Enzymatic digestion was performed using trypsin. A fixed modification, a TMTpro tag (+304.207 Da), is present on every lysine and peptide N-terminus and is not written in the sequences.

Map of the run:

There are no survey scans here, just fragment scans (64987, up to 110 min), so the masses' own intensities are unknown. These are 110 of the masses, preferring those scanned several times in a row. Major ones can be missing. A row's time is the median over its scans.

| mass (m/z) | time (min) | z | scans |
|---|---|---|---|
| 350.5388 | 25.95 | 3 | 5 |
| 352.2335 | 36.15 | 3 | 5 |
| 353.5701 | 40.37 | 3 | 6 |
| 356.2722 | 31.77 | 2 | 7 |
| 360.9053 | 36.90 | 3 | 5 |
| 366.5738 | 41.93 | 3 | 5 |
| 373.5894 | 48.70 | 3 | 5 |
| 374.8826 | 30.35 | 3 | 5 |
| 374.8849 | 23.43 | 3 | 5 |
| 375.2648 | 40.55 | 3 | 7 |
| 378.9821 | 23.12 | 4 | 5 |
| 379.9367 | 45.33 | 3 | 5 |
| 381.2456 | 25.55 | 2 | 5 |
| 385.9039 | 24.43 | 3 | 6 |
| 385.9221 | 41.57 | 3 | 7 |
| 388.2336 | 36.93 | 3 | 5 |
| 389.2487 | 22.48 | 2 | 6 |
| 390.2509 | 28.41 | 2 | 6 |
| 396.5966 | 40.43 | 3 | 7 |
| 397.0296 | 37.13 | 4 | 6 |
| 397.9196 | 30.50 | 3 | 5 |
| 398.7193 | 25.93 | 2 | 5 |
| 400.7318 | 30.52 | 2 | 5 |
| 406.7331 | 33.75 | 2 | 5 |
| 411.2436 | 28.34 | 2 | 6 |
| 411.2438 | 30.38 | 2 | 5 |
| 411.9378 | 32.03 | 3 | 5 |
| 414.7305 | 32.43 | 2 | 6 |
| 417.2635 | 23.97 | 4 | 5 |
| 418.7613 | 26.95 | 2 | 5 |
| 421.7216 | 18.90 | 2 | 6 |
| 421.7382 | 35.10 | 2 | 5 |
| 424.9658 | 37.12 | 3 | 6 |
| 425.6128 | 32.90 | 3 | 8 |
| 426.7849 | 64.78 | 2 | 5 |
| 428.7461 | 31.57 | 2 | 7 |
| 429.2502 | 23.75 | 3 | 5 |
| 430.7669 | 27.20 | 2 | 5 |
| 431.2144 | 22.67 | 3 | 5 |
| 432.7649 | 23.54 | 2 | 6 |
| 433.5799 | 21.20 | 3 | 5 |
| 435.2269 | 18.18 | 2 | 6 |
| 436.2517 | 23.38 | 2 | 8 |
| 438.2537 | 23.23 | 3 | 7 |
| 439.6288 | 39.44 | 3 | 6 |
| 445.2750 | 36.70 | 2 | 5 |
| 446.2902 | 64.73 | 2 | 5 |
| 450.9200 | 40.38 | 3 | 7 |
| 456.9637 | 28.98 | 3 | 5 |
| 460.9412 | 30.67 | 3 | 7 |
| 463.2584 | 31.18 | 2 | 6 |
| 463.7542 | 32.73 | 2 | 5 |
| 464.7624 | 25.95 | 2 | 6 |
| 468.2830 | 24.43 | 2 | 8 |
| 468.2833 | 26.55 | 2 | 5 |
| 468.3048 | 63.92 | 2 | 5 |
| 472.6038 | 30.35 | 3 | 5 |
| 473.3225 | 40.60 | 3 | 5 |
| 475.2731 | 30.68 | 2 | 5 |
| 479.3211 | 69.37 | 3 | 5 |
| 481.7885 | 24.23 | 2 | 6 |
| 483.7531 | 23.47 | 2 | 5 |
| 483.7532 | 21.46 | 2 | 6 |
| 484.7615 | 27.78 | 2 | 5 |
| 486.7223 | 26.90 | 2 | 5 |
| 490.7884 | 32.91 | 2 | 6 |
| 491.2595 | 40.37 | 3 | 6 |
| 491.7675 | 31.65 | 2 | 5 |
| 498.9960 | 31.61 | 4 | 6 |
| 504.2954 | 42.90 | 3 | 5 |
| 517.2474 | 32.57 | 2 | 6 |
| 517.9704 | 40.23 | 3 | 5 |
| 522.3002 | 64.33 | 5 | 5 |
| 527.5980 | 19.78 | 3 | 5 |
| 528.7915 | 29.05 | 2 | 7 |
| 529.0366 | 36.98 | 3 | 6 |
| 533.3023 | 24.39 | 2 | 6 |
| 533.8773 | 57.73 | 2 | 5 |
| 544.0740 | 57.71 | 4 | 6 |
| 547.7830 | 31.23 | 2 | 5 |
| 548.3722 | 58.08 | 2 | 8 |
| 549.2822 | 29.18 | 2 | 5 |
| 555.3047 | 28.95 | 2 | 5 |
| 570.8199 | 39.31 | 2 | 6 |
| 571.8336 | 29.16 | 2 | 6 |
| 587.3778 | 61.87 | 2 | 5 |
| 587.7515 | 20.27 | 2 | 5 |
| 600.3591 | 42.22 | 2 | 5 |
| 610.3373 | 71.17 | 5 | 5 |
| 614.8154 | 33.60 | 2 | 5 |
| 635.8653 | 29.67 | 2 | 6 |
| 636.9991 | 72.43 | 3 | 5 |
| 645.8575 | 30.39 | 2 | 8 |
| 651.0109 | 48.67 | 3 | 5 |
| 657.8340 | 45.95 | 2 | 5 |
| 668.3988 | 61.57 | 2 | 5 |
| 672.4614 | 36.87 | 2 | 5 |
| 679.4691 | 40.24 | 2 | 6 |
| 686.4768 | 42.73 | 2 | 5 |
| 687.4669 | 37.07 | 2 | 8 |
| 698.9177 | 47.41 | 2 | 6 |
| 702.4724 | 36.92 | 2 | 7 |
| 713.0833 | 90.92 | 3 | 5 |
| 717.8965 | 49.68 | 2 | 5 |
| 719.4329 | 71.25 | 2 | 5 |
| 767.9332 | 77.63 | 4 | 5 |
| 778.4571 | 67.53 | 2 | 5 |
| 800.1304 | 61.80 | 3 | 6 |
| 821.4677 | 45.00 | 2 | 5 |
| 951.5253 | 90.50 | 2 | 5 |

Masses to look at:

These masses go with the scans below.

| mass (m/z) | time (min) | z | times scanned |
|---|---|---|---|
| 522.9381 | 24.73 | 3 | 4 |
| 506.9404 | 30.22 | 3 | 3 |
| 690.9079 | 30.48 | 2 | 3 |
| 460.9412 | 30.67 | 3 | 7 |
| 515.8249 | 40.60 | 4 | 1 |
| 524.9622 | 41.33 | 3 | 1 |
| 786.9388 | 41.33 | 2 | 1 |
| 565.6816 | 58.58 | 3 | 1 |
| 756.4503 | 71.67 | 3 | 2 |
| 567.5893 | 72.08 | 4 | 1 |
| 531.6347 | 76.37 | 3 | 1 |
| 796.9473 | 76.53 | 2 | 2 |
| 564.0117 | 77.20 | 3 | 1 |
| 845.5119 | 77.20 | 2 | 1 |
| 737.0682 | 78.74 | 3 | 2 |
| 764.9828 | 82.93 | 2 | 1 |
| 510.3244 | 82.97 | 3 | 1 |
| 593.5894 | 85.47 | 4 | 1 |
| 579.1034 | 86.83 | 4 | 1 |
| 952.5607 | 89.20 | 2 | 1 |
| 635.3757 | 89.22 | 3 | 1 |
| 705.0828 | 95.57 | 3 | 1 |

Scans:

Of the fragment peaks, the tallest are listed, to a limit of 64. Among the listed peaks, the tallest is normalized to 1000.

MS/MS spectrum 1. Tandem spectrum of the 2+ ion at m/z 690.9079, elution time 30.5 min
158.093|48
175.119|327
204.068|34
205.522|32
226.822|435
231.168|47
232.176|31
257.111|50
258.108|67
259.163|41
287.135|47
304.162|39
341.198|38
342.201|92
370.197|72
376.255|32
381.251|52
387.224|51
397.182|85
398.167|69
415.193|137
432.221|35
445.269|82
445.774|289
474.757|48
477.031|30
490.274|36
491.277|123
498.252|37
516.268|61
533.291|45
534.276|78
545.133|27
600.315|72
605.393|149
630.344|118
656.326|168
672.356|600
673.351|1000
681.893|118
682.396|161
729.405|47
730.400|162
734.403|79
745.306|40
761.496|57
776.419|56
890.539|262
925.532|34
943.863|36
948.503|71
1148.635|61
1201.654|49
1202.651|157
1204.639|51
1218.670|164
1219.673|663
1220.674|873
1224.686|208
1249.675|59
Fragment matches:
mz,ion
605.393,y3
761.496,y4
381.251,y4++
890.539,y5
445.774,y5++
376.255,b1
491.277,b2
776.419,b4
682.396,precursor-NH3++
First choice: ADERPGK [0.80]

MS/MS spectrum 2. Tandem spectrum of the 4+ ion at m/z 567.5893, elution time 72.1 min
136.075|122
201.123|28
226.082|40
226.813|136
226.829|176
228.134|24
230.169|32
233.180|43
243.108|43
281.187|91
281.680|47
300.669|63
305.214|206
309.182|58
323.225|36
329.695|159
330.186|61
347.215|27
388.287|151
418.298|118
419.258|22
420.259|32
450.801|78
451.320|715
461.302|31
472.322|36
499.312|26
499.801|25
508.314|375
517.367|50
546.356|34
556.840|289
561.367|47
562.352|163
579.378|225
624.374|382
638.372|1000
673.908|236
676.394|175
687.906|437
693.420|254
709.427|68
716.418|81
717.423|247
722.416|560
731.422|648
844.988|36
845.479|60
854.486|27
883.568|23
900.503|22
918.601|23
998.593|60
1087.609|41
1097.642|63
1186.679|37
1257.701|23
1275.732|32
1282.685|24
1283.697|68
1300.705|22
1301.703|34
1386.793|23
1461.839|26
Fragment matches:
mz,ion
451.320,y1
579.378,y2
693.420,y3
347.215,y3++
418.298,b1
517.367,b2
450.801,b5++
508.314,b6++
556.840,b7++
1275.732,b8
638.372,b8++
687.906,b9++
1461.839,b10
731.422,b10++
844.988,b12++
561.367,y2-H2O
562.352,y2-NH3
281.680,y2-NH3++
676.394,y3-NH3
883.568,b5-NH3
998.593,b6-NH3
499.312,b6-H2O++
499.801,b6-NH3++
722.416,b10-H2O++
900.503,b13-NH3++
201.123,internal SI
228.134,internal NL
243.108,internal NQ
136.075,imm Y
305.214,tag ion
First choice: LVNLRDPYVSINQK [0.99]

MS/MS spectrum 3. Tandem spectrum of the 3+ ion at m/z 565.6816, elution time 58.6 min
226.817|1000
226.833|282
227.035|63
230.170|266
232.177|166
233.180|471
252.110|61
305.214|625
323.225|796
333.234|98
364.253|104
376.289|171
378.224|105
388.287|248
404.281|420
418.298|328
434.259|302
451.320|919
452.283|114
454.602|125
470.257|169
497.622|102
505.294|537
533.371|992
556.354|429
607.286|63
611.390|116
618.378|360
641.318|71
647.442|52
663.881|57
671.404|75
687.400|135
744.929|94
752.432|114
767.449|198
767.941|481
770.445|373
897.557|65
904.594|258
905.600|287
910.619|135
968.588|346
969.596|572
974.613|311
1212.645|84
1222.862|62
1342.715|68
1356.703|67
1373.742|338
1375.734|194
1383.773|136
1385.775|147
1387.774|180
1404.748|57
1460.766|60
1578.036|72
Fragment matches: -
First choice: none found

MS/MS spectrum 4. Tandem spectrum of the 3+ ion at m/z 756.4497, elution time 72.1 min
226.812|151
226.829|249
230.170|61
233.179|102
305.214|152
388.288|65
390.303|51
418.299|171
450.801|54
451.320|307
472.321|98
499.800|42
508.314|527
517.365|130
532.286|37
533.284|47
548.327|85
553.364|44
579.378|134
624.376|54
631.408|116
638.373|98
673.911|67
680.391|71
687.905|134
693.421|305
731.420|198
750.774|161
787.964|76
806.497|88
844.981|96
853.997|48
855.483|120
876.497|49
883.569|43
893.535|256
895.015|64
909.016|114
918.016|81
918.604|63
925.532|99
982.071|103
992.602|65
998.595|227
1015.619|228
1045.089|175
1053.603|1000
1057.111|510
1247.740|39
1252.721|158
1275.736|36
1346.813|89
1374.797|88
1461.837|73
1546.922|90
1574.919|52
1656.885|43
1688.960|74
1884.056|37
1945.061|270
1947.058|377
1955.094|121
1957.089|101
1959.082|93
The same neutral mass as scan 2, in a different charge state and at about the same time. Recurring here: that scan's b8++, b9++, b10, b10++, b12++, y1, y2 and y3.
Fragment matches:
mz,ion
451.320,y1
579.378,y2
693.421,y3
806.497,y4
893.535,y5
992.602,y6
1252.721,y8
925.532,y13++
418.299,b1
517.365,b2
631.408,b3
450.801,b5++
1015.619,b6
508.314,b6++
1275.736,b8
638.373,b8++
1374.797,b9
687.905,b9++
1461.837,b10
731.420,b10++
1574.919,b11
787.964,b11++
1688.960,b12
844.981,b12++
909.016,b13++
883.569,b5-NH3
998.595,b6-NH3
499.800,b6-NH3++
548.327,b7-NH3++
390.303,a1
1247.740,a8
1346.813,a9
1546.922,a11
750.774,precursor-NH3+++
305.214,tag ion
First choice: LVNLRDPYVSINQK [0.99]

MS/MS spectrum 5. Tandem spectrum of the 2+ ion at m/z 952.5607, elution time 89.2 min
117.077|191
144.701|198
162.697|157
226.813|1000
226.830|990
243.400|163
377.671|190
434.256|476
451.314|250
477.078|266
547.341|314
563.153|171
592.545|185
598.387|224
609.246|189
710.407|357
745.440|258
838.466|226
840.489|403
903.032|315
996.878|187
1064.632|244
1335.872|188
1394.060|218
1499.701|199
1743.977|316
Fragment matches:
mz,ion
451.314,y1
598.387,y2
840.489,y4
434.256,b1
547.341,b2
710.407,b3
838.466,b4
1064.632,b6
First choice: EIYQLINQFK [0.99]

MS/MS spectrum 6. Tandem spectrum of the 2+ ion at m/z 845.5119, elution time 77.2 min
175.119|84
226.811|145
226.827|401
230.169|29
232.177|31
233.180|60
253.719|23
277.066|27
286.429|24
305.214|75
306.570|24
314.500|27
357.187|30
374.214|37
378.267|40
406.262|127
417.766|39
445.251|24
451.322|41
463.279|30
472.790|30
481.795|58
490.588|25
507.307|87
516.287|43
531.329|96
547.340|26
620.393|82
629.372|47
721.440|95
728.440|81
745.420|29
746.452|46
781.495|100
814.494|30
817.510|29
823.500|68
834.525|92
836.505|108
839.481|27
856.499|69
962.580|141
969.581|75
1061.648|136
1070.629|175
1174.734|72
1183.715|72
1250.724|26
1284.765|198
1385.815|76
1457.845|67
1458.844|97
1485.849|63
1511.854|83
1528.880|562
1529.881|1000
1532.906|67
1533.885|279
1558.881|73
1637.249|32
Fragment matches:
mz,ion
175.119,y1
374.214,y3
445.251,y4
516.287,y5
629.372,y6
728.440,y7
856.499,y8
969.581,y9
1070.629,y10
1183.715,y11
1284.765,y12
406.262,b1
507.307,b2
620.393,b3
721.440,b4
834.525,b5
962.580,b6
1061.648,b7
1174.734,b8
357.187,y3-NH3
378.267,a1
836.505,precursor-H2O++
305.214,tag ion
First choice: TTLTLQVIAAAQR [0.99]

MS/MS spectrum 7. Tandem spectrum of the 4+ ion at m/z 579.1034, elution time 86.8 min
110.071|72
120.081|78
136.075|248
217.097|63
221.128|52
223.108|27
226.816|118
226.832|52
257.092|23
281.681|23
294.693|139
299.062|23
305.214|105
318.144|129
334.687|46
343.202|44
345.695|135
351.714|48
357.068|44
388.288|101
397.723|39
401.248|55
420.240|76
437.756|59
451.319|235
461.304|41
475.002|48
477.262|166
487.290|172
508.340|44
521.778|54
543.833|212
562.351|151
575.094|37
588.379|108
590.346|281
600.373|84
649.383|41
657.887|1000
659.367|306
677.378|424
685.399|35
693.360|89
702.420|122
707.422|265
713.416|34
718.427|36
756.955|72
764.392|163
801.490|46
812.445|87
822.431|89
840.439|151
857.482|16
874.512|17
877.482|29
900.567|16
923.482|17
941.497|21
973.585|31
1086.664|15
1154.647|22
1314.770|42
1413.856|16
Fragment matches:
mz,ion
451.319,y1
588.379,y2
294.693,y2++
702.420,y3
351.714,y3++
801.490,y4
401.248,y4++
345.695,b3++
874.512,b5
437.756,b5++
487.290,b6++
1086.664,b7
543.833,b7++
600.373,b8++
1314.770,b9
657.887,b9++
707.422,b10++
756.955,b11++
685.399,y3-NH3
343.202,y3-NH3++
857.482,b5-NH3
110.071,imm H
305.214,tag ion
First choice: RNDIAVLLDVVVNHK [0.99]

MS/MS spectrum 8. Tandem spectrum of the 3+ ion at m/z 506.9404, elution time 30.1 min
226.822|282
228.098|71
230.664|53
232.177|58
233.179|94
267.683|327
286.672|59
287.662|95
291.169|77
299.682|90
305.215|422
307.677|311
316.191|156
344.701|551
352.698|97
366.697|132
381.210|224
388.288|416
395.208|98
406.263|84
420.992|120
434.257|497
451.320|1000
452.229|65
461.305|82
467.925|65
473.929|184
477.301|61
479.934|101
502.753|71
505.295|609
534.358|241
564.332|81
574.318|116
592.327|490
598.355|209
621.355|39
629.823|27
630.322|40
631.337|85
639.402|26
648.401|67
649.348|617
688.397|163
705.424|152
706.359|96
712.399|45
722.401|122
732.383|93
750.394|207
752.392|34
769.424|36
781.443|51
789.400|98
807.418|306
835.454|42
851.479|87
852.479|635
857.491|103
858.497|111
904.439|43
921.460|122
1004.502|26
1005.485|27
Fragment matches:
mz,ion
451.320,y1
598.355,y2
299.682,y2++
712.399,y3
769.424,y4
434.257,b1
505.295,b2
592.327,b3
649.348,b4
750.394,b5
807.418,b6
921.460,b7
534.358,y2-CH4SO
267.683,y2-CH4SO++
291.169,y2-NH3++
648.401,y3-CH4SO
705.424,y4-CH4SO
752.392,y4-NH3
574.318,b3-H2O
631.337,b4-H2O
732.383,b5-H2O
789.400,b6-H2O
904.439,b7-NH3
1004.502,b8-CH4SO
406.263,a1
477.301,a2
564.332,a3
621.355,a4
722.401,a5
305.215,tag ion
First choice: EASGTGNM[Oxidation]K [0.99]

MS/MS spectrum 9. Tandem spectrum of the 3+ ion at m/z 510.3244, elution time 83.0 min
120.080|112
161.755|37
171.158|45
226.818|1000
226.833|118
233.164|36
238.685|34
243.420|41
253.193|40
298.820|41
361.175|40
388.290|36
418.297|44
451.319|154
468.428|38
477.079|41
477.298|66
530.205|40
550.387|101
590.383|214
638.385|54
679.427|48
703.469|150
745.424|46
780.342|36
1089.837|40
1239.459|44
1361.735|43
Fragment matches:
mz,ion
451.319,y1
550.387,y2
679.427,y3
477.298,b2
590.383,b3
703.469,b4
120.080,imm F
First choice: TALLFEVK [0.99]

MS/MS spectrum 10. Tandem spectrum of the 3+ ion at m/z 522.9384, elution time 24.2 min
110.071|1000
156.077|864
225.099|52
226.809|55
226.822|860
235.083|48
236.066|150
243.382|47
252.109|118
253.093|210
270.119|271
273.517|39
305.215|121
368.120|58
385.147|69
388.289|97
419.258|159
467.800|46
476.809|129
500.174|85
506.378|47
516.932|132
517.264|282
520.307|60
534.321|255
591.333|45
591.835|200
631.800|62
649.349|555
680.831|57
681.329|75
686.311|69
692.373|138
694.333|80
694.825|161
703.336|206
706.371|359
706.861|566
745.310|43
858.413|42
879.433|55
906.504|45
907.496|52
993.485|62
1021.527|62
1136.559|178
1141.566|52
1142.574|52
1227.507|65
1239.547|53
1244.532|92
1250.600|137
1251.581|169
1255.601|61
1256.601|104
Fragment matches:
mz,ion
156.077,y1
270.119,y2
385.147,y3
500.174,y4
419.258,b1
520.307,b2
476.809,b3++
534.321,b4++
591.835,b5++
649.349,b6++
706.371,b7++
252.109,y2-H2O
253.093,y2-NH3
368.120,y3-NH3
467.800,b3-H2O++
516.932,precursor-H2O+++
517.264,precursor-NH3+++
110.071,imm H
305.215,tag ion
First choice: NTKDDDNH [0.99]

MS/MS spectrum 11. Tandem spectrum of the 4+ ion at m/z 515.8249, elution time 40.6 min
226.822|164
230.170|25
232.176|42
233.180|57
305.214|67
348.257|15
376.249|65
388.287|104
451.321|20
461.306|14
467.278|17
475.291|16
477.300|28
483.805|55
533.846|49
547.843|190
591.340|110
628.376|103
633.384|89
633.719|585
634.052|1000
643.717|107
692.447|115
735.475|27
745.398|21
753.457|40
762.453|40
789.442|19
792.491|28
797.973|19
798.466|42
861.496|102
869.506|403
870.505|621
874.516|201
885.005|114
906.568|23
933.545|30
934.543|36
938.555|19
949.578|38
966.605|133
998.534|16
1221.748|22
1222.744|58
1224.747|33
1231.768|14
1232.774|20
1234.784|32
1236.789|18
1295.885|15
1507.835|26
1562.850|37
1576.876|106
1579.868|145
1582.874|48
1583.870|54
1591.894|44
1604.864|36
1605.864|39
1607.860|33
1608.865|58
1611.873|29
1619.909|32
Fragment matches:
mz,ion
966.605,y5
483.805,y5++
735.475,y7++
792.491,y8++
376.249,b1
477.300,b2
591.340,b3
547.843,b5++
753.457,y3-NH3
949.578,y5-NH3
475.291,y5-NH3++
348.257,a1
305.214,tag ion
First choice: ATNAKPVYKR [0.90]

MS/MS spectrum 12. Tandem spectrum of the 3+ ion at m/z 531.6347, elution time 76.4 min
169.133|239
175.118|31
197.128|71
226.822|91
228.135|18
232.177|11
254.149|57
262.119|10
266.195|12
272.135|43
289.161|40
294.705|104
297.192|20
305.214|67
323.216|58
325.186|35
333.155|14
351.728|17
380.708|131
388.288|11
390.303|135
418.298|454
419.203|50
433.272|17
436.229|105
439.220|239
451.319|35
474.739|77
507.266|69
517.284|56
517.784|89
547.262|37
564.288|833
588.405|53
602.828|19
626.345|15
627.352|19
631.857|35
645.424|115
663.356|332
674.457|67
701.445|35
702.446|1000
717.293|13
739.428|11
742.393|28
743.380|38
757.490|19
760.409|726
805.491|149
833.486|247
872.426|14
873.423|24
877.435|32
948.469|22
Fragment matches:
mz,ion
175.118,y1
289.161,y3
436.229,y4
507.266,y5
564.288,y6
663.356,y7
760.409,y8
380.708,y8++
948.469,y10
474.739,y10++
418.298,b1
588.405,b3
645.424,b4
702.446,b5
833.486,b6
272.135,y3-NH3
419.203,y4-NH3
547.262,y6-NH3
743.380,y8-NH3
390.303,a1
805.491,a6
169.133,internal PV-CO
197.128,internal PV
228.135,internal IGG
254.149,internal PVG
262.119,internal FGG
325.186,internal PVGA
333.155,internal GAFG
305.214,tag ion
First choice: IIGGGMPVGAFGGR [0.99]

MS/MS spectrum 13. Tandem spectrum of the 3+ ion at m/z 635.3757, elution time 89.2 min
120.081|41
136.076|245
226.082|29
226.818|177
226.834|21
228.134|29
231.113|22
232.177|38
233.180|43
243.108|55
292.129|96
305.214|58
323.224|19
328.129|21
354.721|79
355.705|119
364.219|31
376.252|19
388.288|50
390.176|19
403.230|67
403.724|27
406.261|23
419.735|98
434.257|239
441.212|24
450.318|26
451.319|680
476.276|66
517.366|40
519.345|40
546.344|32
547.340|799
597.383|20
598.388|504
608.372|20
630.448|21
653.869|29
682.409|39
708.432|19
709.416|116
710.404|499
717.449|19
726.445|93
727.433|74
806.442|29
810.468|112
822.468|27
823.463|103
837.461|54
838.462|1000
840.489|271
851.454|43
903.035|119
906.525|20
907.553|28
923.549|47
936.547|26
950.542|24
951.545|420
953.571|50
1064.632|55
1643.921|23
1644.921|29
Same neutral mass as scan 5, at another charge and at about the same time. The peaks in common include that scan's b1, b2, b3, b4, b6, y1, y2 and y4.
Fragment matches:
mz,ion
451.319,y1
598.388,y2
726.445,y3
840.489,y4
953.571,y5
434.257,b1
547.340,b2
710.404,b3
838.462,b4
951.545,b5
1064.632,b6
708.432,y3-H2O
709.416,y3-NH3
823.463,y4-NH3
936.547,y5-NH3
406.261,a1
519.345,a2
682.409,a3
810.468,a4
923.549,a5
228.134,internal IN
243.108,internal NQ
292.129,internal YQ
390.176,internal NQF
120.081,imm F
136.076,imm Y
305.214,tag ion
First choice: EIYQLINQFK [0.99]

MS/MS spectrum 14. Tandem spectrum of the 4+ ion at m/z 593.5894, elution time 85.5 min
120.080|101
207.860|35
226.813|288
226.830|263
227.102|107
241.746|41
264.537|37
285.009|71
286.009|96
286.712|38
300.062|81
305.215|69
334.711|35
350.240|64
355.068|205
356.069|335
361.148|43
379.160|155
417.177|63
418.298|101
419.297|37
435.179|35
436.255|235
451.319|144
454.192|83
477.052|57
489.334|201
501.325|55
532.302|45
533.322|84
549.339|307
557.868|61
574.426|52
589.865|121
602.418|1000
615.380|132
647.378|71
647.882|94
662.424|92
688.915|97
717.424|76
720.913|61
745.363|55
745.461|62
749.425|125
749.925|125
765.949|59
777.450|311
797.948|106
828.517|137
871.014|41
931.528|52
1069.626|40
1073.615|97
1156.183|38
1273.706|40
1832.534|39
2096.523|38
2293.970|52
Fragment matches:
mz,ion
451.319,y1
533.322,y6++
589.865,y7++
647.378,y8++
720.913,y9++
749.425,y10++
797.948,y11++
532.302,y11+++
436.255,b1
549.339,b2
662.424,b3
777.450,b4
931.528,b6
501.325,y6-CH4SO++
557.868,y7-CH4SO++
615.380,y8-CH4SO++
688.915,y9-CH4SO++
717.424,y10-CH4SO++
765.949,y11-CH4SO++
417.177,internal DPGF
120.080,imm F
305.215,tag ion
647.882,y8++ isotope
749.925,y10++ isotope
First choice: MILDPGFDLTLRPM[Oxidation]K [0.99]

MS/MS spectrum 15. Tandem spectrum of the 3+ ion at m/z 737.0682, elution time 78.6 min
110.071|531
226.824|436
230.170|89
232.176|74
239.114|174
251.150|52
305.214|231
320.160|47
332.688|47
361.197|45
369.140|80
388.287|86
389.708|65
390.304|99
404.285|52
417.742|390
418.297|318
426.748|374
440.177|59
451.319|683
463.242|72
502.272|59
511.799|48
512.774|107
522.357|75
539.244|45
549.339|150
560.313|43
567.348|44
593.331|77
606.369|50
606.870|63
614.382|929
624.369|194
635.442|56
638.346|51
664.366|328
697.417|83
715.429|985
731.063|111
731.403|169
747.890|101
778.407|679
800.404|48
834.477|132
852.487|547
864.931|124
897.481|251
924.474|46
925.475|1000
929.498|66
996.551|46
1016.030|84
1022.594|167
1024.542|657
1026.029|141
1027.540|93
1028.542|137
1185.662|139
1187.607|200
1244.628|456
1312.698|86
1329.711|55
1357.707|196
Fragment matches:
mz,ion
451.319,y1
614.382,y2
715.429,y3
852.487,y4
426.748,y4++
1022.594,y6
511.799,y6++
1185.662,y7
593.331,y7++
418.297,b1
549.339,b2
664.366,b3
778.407,b5
925.475,b6
1024.542,b7
1187.607,b8
1244.628,b9
1357.707,b10
747.890,b11++
697.417,y3-H2O
834.477,y4-H2O
417.742,y4-H2O++
390.304,a1
897.481,a6
996.551,a7
1329.711,a10
731.063,precursor-H2O+++
239.114,internal HT
251.150,internal IH
320.160,internal VYG
110.071,imm H
305.214,tag ion
731.403,precursor-H2O+++ isotope
First choice: LMDGGFVYGIHTYK [0.99]

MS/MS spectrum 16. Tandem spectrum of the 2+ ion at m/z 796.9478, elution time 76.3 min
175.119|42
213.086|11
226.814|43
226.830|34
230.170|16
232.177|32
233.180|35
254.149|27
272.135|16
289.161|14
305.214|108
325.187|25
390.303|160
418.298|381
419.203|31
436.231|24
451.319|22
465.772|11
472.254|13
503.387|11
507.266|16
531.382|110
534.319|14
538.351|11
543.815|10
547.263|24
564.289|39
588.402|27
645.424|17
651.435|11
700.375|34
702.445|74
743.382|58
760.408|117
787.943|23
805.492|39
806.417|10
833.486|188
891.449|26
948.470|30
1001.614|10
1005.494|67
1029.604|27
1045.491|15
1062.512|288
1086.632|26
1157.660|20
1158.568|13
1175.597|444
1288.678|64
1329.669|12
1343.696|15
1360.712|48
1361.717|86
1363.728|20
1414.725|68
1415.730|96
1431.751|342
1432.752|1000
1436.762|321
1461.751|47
Same neutral mass as scan 12, in a different charge state and at about the same time. The peaks in common include scan 12's b6, y1, y3, y4, y5, y6, y8 and y10.
Fragment matches:
mz,ion
175.119,y1
289.161,y3
436.231,y4
507.266,y5
564.289,y6
760.408,y8
891.449,y9
948.470,y10
1005.494,y11
1062.512,y12
1175.597,y13
418.298,b1
531.382,b2
588.402,b3
645.424,b4
702.445,b5
833.486,b6
1029.604,b8
1086.632,b9
1157.660,b10
272.135,y3-NH3
419.203,y4-NH3
547.263,y6-NH3
743.382,y8-NH3
1045.491,y12-NH3
1158.568,y13-NH3
390.303,a1
503.387,a2
805.492,a6
1001.614,a8
787.943,precursor-H2O++
254.149,internal PVG
325.187,internal PVGA
472.254,internal PVGAF
305.214,tag ion
First choice: IIGGGMPVGAFGGR [0.99]

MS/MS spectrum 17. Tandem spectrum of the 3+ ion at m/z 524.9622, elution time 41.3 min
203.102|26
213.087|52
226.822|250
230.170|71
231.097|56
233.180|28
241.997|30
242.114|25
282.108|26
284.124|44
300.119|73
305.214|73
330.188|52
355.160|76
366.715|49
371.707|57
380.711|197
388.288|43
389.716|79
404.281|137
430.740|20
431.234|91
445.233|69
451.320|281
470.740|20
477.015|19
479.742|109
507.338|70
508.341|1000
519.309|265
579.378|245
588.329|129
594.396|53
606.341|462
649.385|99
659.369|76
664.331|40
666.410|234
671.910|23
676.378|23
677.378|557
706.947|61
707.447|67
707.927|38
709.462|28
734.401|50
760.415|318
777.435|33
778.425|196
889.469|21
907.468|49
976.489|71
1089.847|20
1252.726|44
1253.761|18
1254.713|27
Fragment matches:
mz,ion
451.320,y1
508.341,y2
579.378,y3
666.410,y4
404.281,b1
519.309,b2
606.341,b3
677.378,b4
778.425,b5
907.468,b6
649.385,y4-NH3
777.435,y5-H2O
389.716,y5-NH3++
588.329,b3-H2O
659.369,b4-H2O
760.415,b5-H2O
976.489,b7-H2O
203.102,internal TE-CO
213.087,internal TE-H2O
231.097,internal TE
305.214,tag ion
First choice: VDSATESAGK [0.99]

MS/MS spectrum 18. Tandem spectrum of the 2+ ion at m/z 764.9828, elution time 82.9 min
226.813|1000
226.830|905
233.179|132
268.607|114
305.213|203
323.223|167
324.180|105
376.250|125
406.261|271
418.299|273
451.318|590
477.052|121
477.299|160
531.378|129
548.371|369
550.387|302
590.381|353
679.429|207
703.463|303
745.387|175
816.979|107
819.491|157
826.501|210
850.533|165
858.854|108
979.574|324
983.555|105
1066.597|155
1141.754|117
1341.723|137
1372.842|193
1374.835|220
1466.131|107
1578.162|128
The same neutral mass as scan 9, at another charge and at about the same time. Recurring here: scan 9's b2, b3, b4, y1, y2 and y3.
Fragment matches:
mz,ion
451.318,y1
550.387,y2
679.429,y3
826.501,y4
406.261,b1
477.299,b2
590.381,b3
703.463,b4
850.533,b5
979.574,b6
305.213,tag ion
First choice: TALLFEVK [0.99]

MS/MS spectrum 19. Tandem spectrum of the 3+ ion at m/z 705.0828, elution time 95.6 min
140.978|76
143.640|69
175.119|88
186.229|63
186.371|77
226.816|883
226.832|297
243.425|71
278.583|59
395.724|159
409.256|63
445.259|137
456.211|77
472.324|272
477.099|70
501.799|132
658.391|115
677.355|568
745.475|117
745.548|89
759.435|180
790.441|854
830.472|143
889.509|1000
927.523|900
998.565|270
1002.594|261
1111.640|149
Fragment matches:
mz,ion
175.119,y1
472.324,y4
658.391,y6
759.435,y7
830.472,y8
927.523,y9
998.565,y10
1111.640,y11
677.355,b3
790.441,b4
889.509,b5
1002.594,b6
456.211,internal PATAD
First choice: WADLVILAPATADLIAR [0.99]

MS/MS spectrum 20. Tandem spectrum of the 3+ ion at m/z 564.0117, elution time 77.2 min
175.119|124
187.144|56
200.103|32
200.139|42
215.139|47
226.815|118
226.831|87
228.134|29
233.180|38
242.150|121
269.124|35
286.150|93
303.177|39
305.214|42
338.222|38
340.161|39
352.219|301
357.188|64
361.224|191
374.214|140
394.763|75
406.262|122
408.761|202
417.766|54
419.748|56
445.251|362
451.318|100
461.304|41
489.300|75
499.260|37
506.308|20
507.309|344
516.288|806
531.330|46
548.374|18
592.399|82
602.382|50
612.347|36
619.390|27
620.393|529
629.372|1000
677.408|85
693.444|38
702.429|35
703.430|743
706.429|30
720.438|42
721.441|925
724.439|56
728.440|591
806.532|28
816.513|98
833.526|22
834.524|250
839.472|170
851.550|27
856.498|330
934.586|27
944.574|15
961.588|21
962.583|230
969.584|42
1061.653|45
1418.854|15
The same neutral mass as scan 6, in a different charge state and at about the same time. Shared peaks include scan 6's y1, y3, y4, y5, y6, y7, y8 and y9.
Fragment matches:
mz,ion
175.119,y1
303.177,y2
374.214,y3
445.251,y4
516.288,y5
629.372,y6
728.440,y7
856.498,y8
969.584,y9
406.262,b1
507.309,b2
620.393,b3
721.441,b4
834.524,b5
962.583,b6
1061.653,b7
286.150,y2-NH3
357.188,y3-NH3
499.260,y5-NH3
612.347,y6-NH3
839.472,y8-NH3
489.300,b2-H2O
602.382,b3-H2O
703.430,b4-H2O
816.513,b5-H2O
944.574,b6-H2O
592.399,a3
693.444,a4
806.532,a5
934.586,a6
187.144,internal TL-CO
200.103,internal AQ
200.139,internal QV-CO
215.139,internal TL
228.134,internal QV
242.150,internal LQ
305.214,tag ion
First choice: TTLTLQVIAAAQR [0.99]

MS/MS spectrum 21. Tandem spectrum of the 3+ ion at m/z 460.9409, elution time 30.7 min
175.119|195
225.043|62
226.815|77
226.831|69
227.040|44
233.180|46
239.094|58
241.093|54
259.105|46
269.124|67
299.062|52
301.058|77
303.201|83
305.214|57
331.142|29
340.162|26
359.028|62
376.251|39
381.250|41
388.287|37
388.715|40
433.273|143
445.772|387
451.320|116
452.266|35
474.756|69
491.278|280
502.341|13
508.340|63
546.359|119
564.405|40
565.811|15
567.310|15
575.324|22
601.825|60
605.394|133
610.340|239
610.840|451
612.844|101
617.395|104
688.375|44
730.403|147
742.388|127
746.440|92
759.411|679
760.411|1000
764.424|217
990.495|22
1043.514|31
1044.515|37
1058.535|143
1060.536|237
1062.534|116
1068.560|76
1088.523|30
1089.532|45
Fragment matches:
mz,ion
451.320,y1
508.340,y2
605.394,y3
303.201,y3++
381.250,y4++
445.772,y5++
376.251,b1
491.278,b2
388.715,b4++
305.214,tag ion
First choice: ADERPGK [0.99]

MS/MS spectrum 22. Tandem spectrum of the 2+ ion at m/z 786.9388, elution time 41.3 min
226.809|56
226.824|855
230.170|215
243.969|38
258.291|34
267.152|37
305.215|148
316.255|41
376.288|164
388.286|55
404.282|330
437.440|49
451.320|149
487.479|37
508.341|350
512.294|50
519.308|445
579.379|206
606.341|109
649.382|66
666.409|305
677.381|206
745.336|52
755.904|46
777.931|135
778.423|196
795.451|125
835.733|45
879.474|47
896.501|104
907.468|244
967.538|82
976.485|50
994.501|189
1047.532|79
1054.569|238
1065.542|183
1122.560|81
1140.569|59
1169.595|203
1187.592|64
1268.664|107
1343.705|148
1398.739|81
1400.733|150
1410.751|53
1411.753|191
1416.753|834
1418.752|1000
Same neutral mass as scan 17, at another charge and at about the same time. The peaks in common include that scan's b3, b4, b5, b6, y1, y2, y3 and y4.
Fragment matches:
mz,ion
451.320,y1
508.341,y2
579.379,y3
666.409,y4
795.451,y5
896.501,y6
967.538,y7
1054.569,y8
1169.595,y9
404.282,b1
519.308,b2
606.341,b3
677.381,b4
778.423,b5
907.468,b6
994.501,b7
1065.542,b8
1122.560,b9
649.382,y4-NH3
879.474,y6-NH3
976.485,b7-H2O
1047.532,b8-H2O
376.288,a1
777.931,precursor-H2O++
305.215,tag ion
First choice: VDSATESAGK [0.99]

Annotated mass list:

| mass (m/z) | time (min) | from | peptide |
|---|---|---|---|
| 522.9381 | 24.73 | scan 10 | NTKDDDNH |
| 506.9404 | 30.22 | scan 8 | EASGTGNM[Oxidation]K |
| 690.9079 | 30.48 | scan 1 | ADERPGK (uncertain) |
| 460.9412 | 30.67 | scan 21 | ADERPGK |
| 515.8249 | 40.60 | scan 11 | ATNAKPVYKR |
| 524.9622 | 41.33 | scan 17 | VDSATESAGK |
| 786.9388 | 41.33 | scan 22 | VDSATESAGK |
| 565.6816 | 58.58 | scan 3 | unlabelled |
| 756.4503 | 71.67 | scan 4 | LVNLRDPYVSINQK |
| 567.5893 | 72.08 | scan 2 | LVNLRDPYVSINQK |
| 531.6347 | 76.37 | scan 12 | IIGGGMPVGAFGGR |
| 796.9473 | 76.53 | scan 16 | IIGGGMPVGAFGGR |
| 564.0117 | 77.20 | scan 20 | TTLTLQVIAAAQR |
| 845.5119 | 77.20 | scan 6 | TTLTLQVIAAAQR |
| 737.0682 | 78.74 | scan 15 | LMDGGFVYGIHTYK |
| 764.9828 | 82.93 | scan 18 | TALLFEVK |
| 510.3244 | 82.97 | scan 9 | TALLFEVK |
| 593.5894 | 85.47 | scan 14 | MILDPGFDLTLRPM[Oxidation]K |
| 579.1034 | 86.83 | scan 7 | RNDIAVLLDVVVNHK |
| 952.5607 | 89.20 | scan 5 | EIYQLINQFK |
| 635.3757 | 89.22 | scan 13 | EIYQLINQFK |
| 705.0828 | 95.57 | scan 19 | WADLVILAPATADLIAR |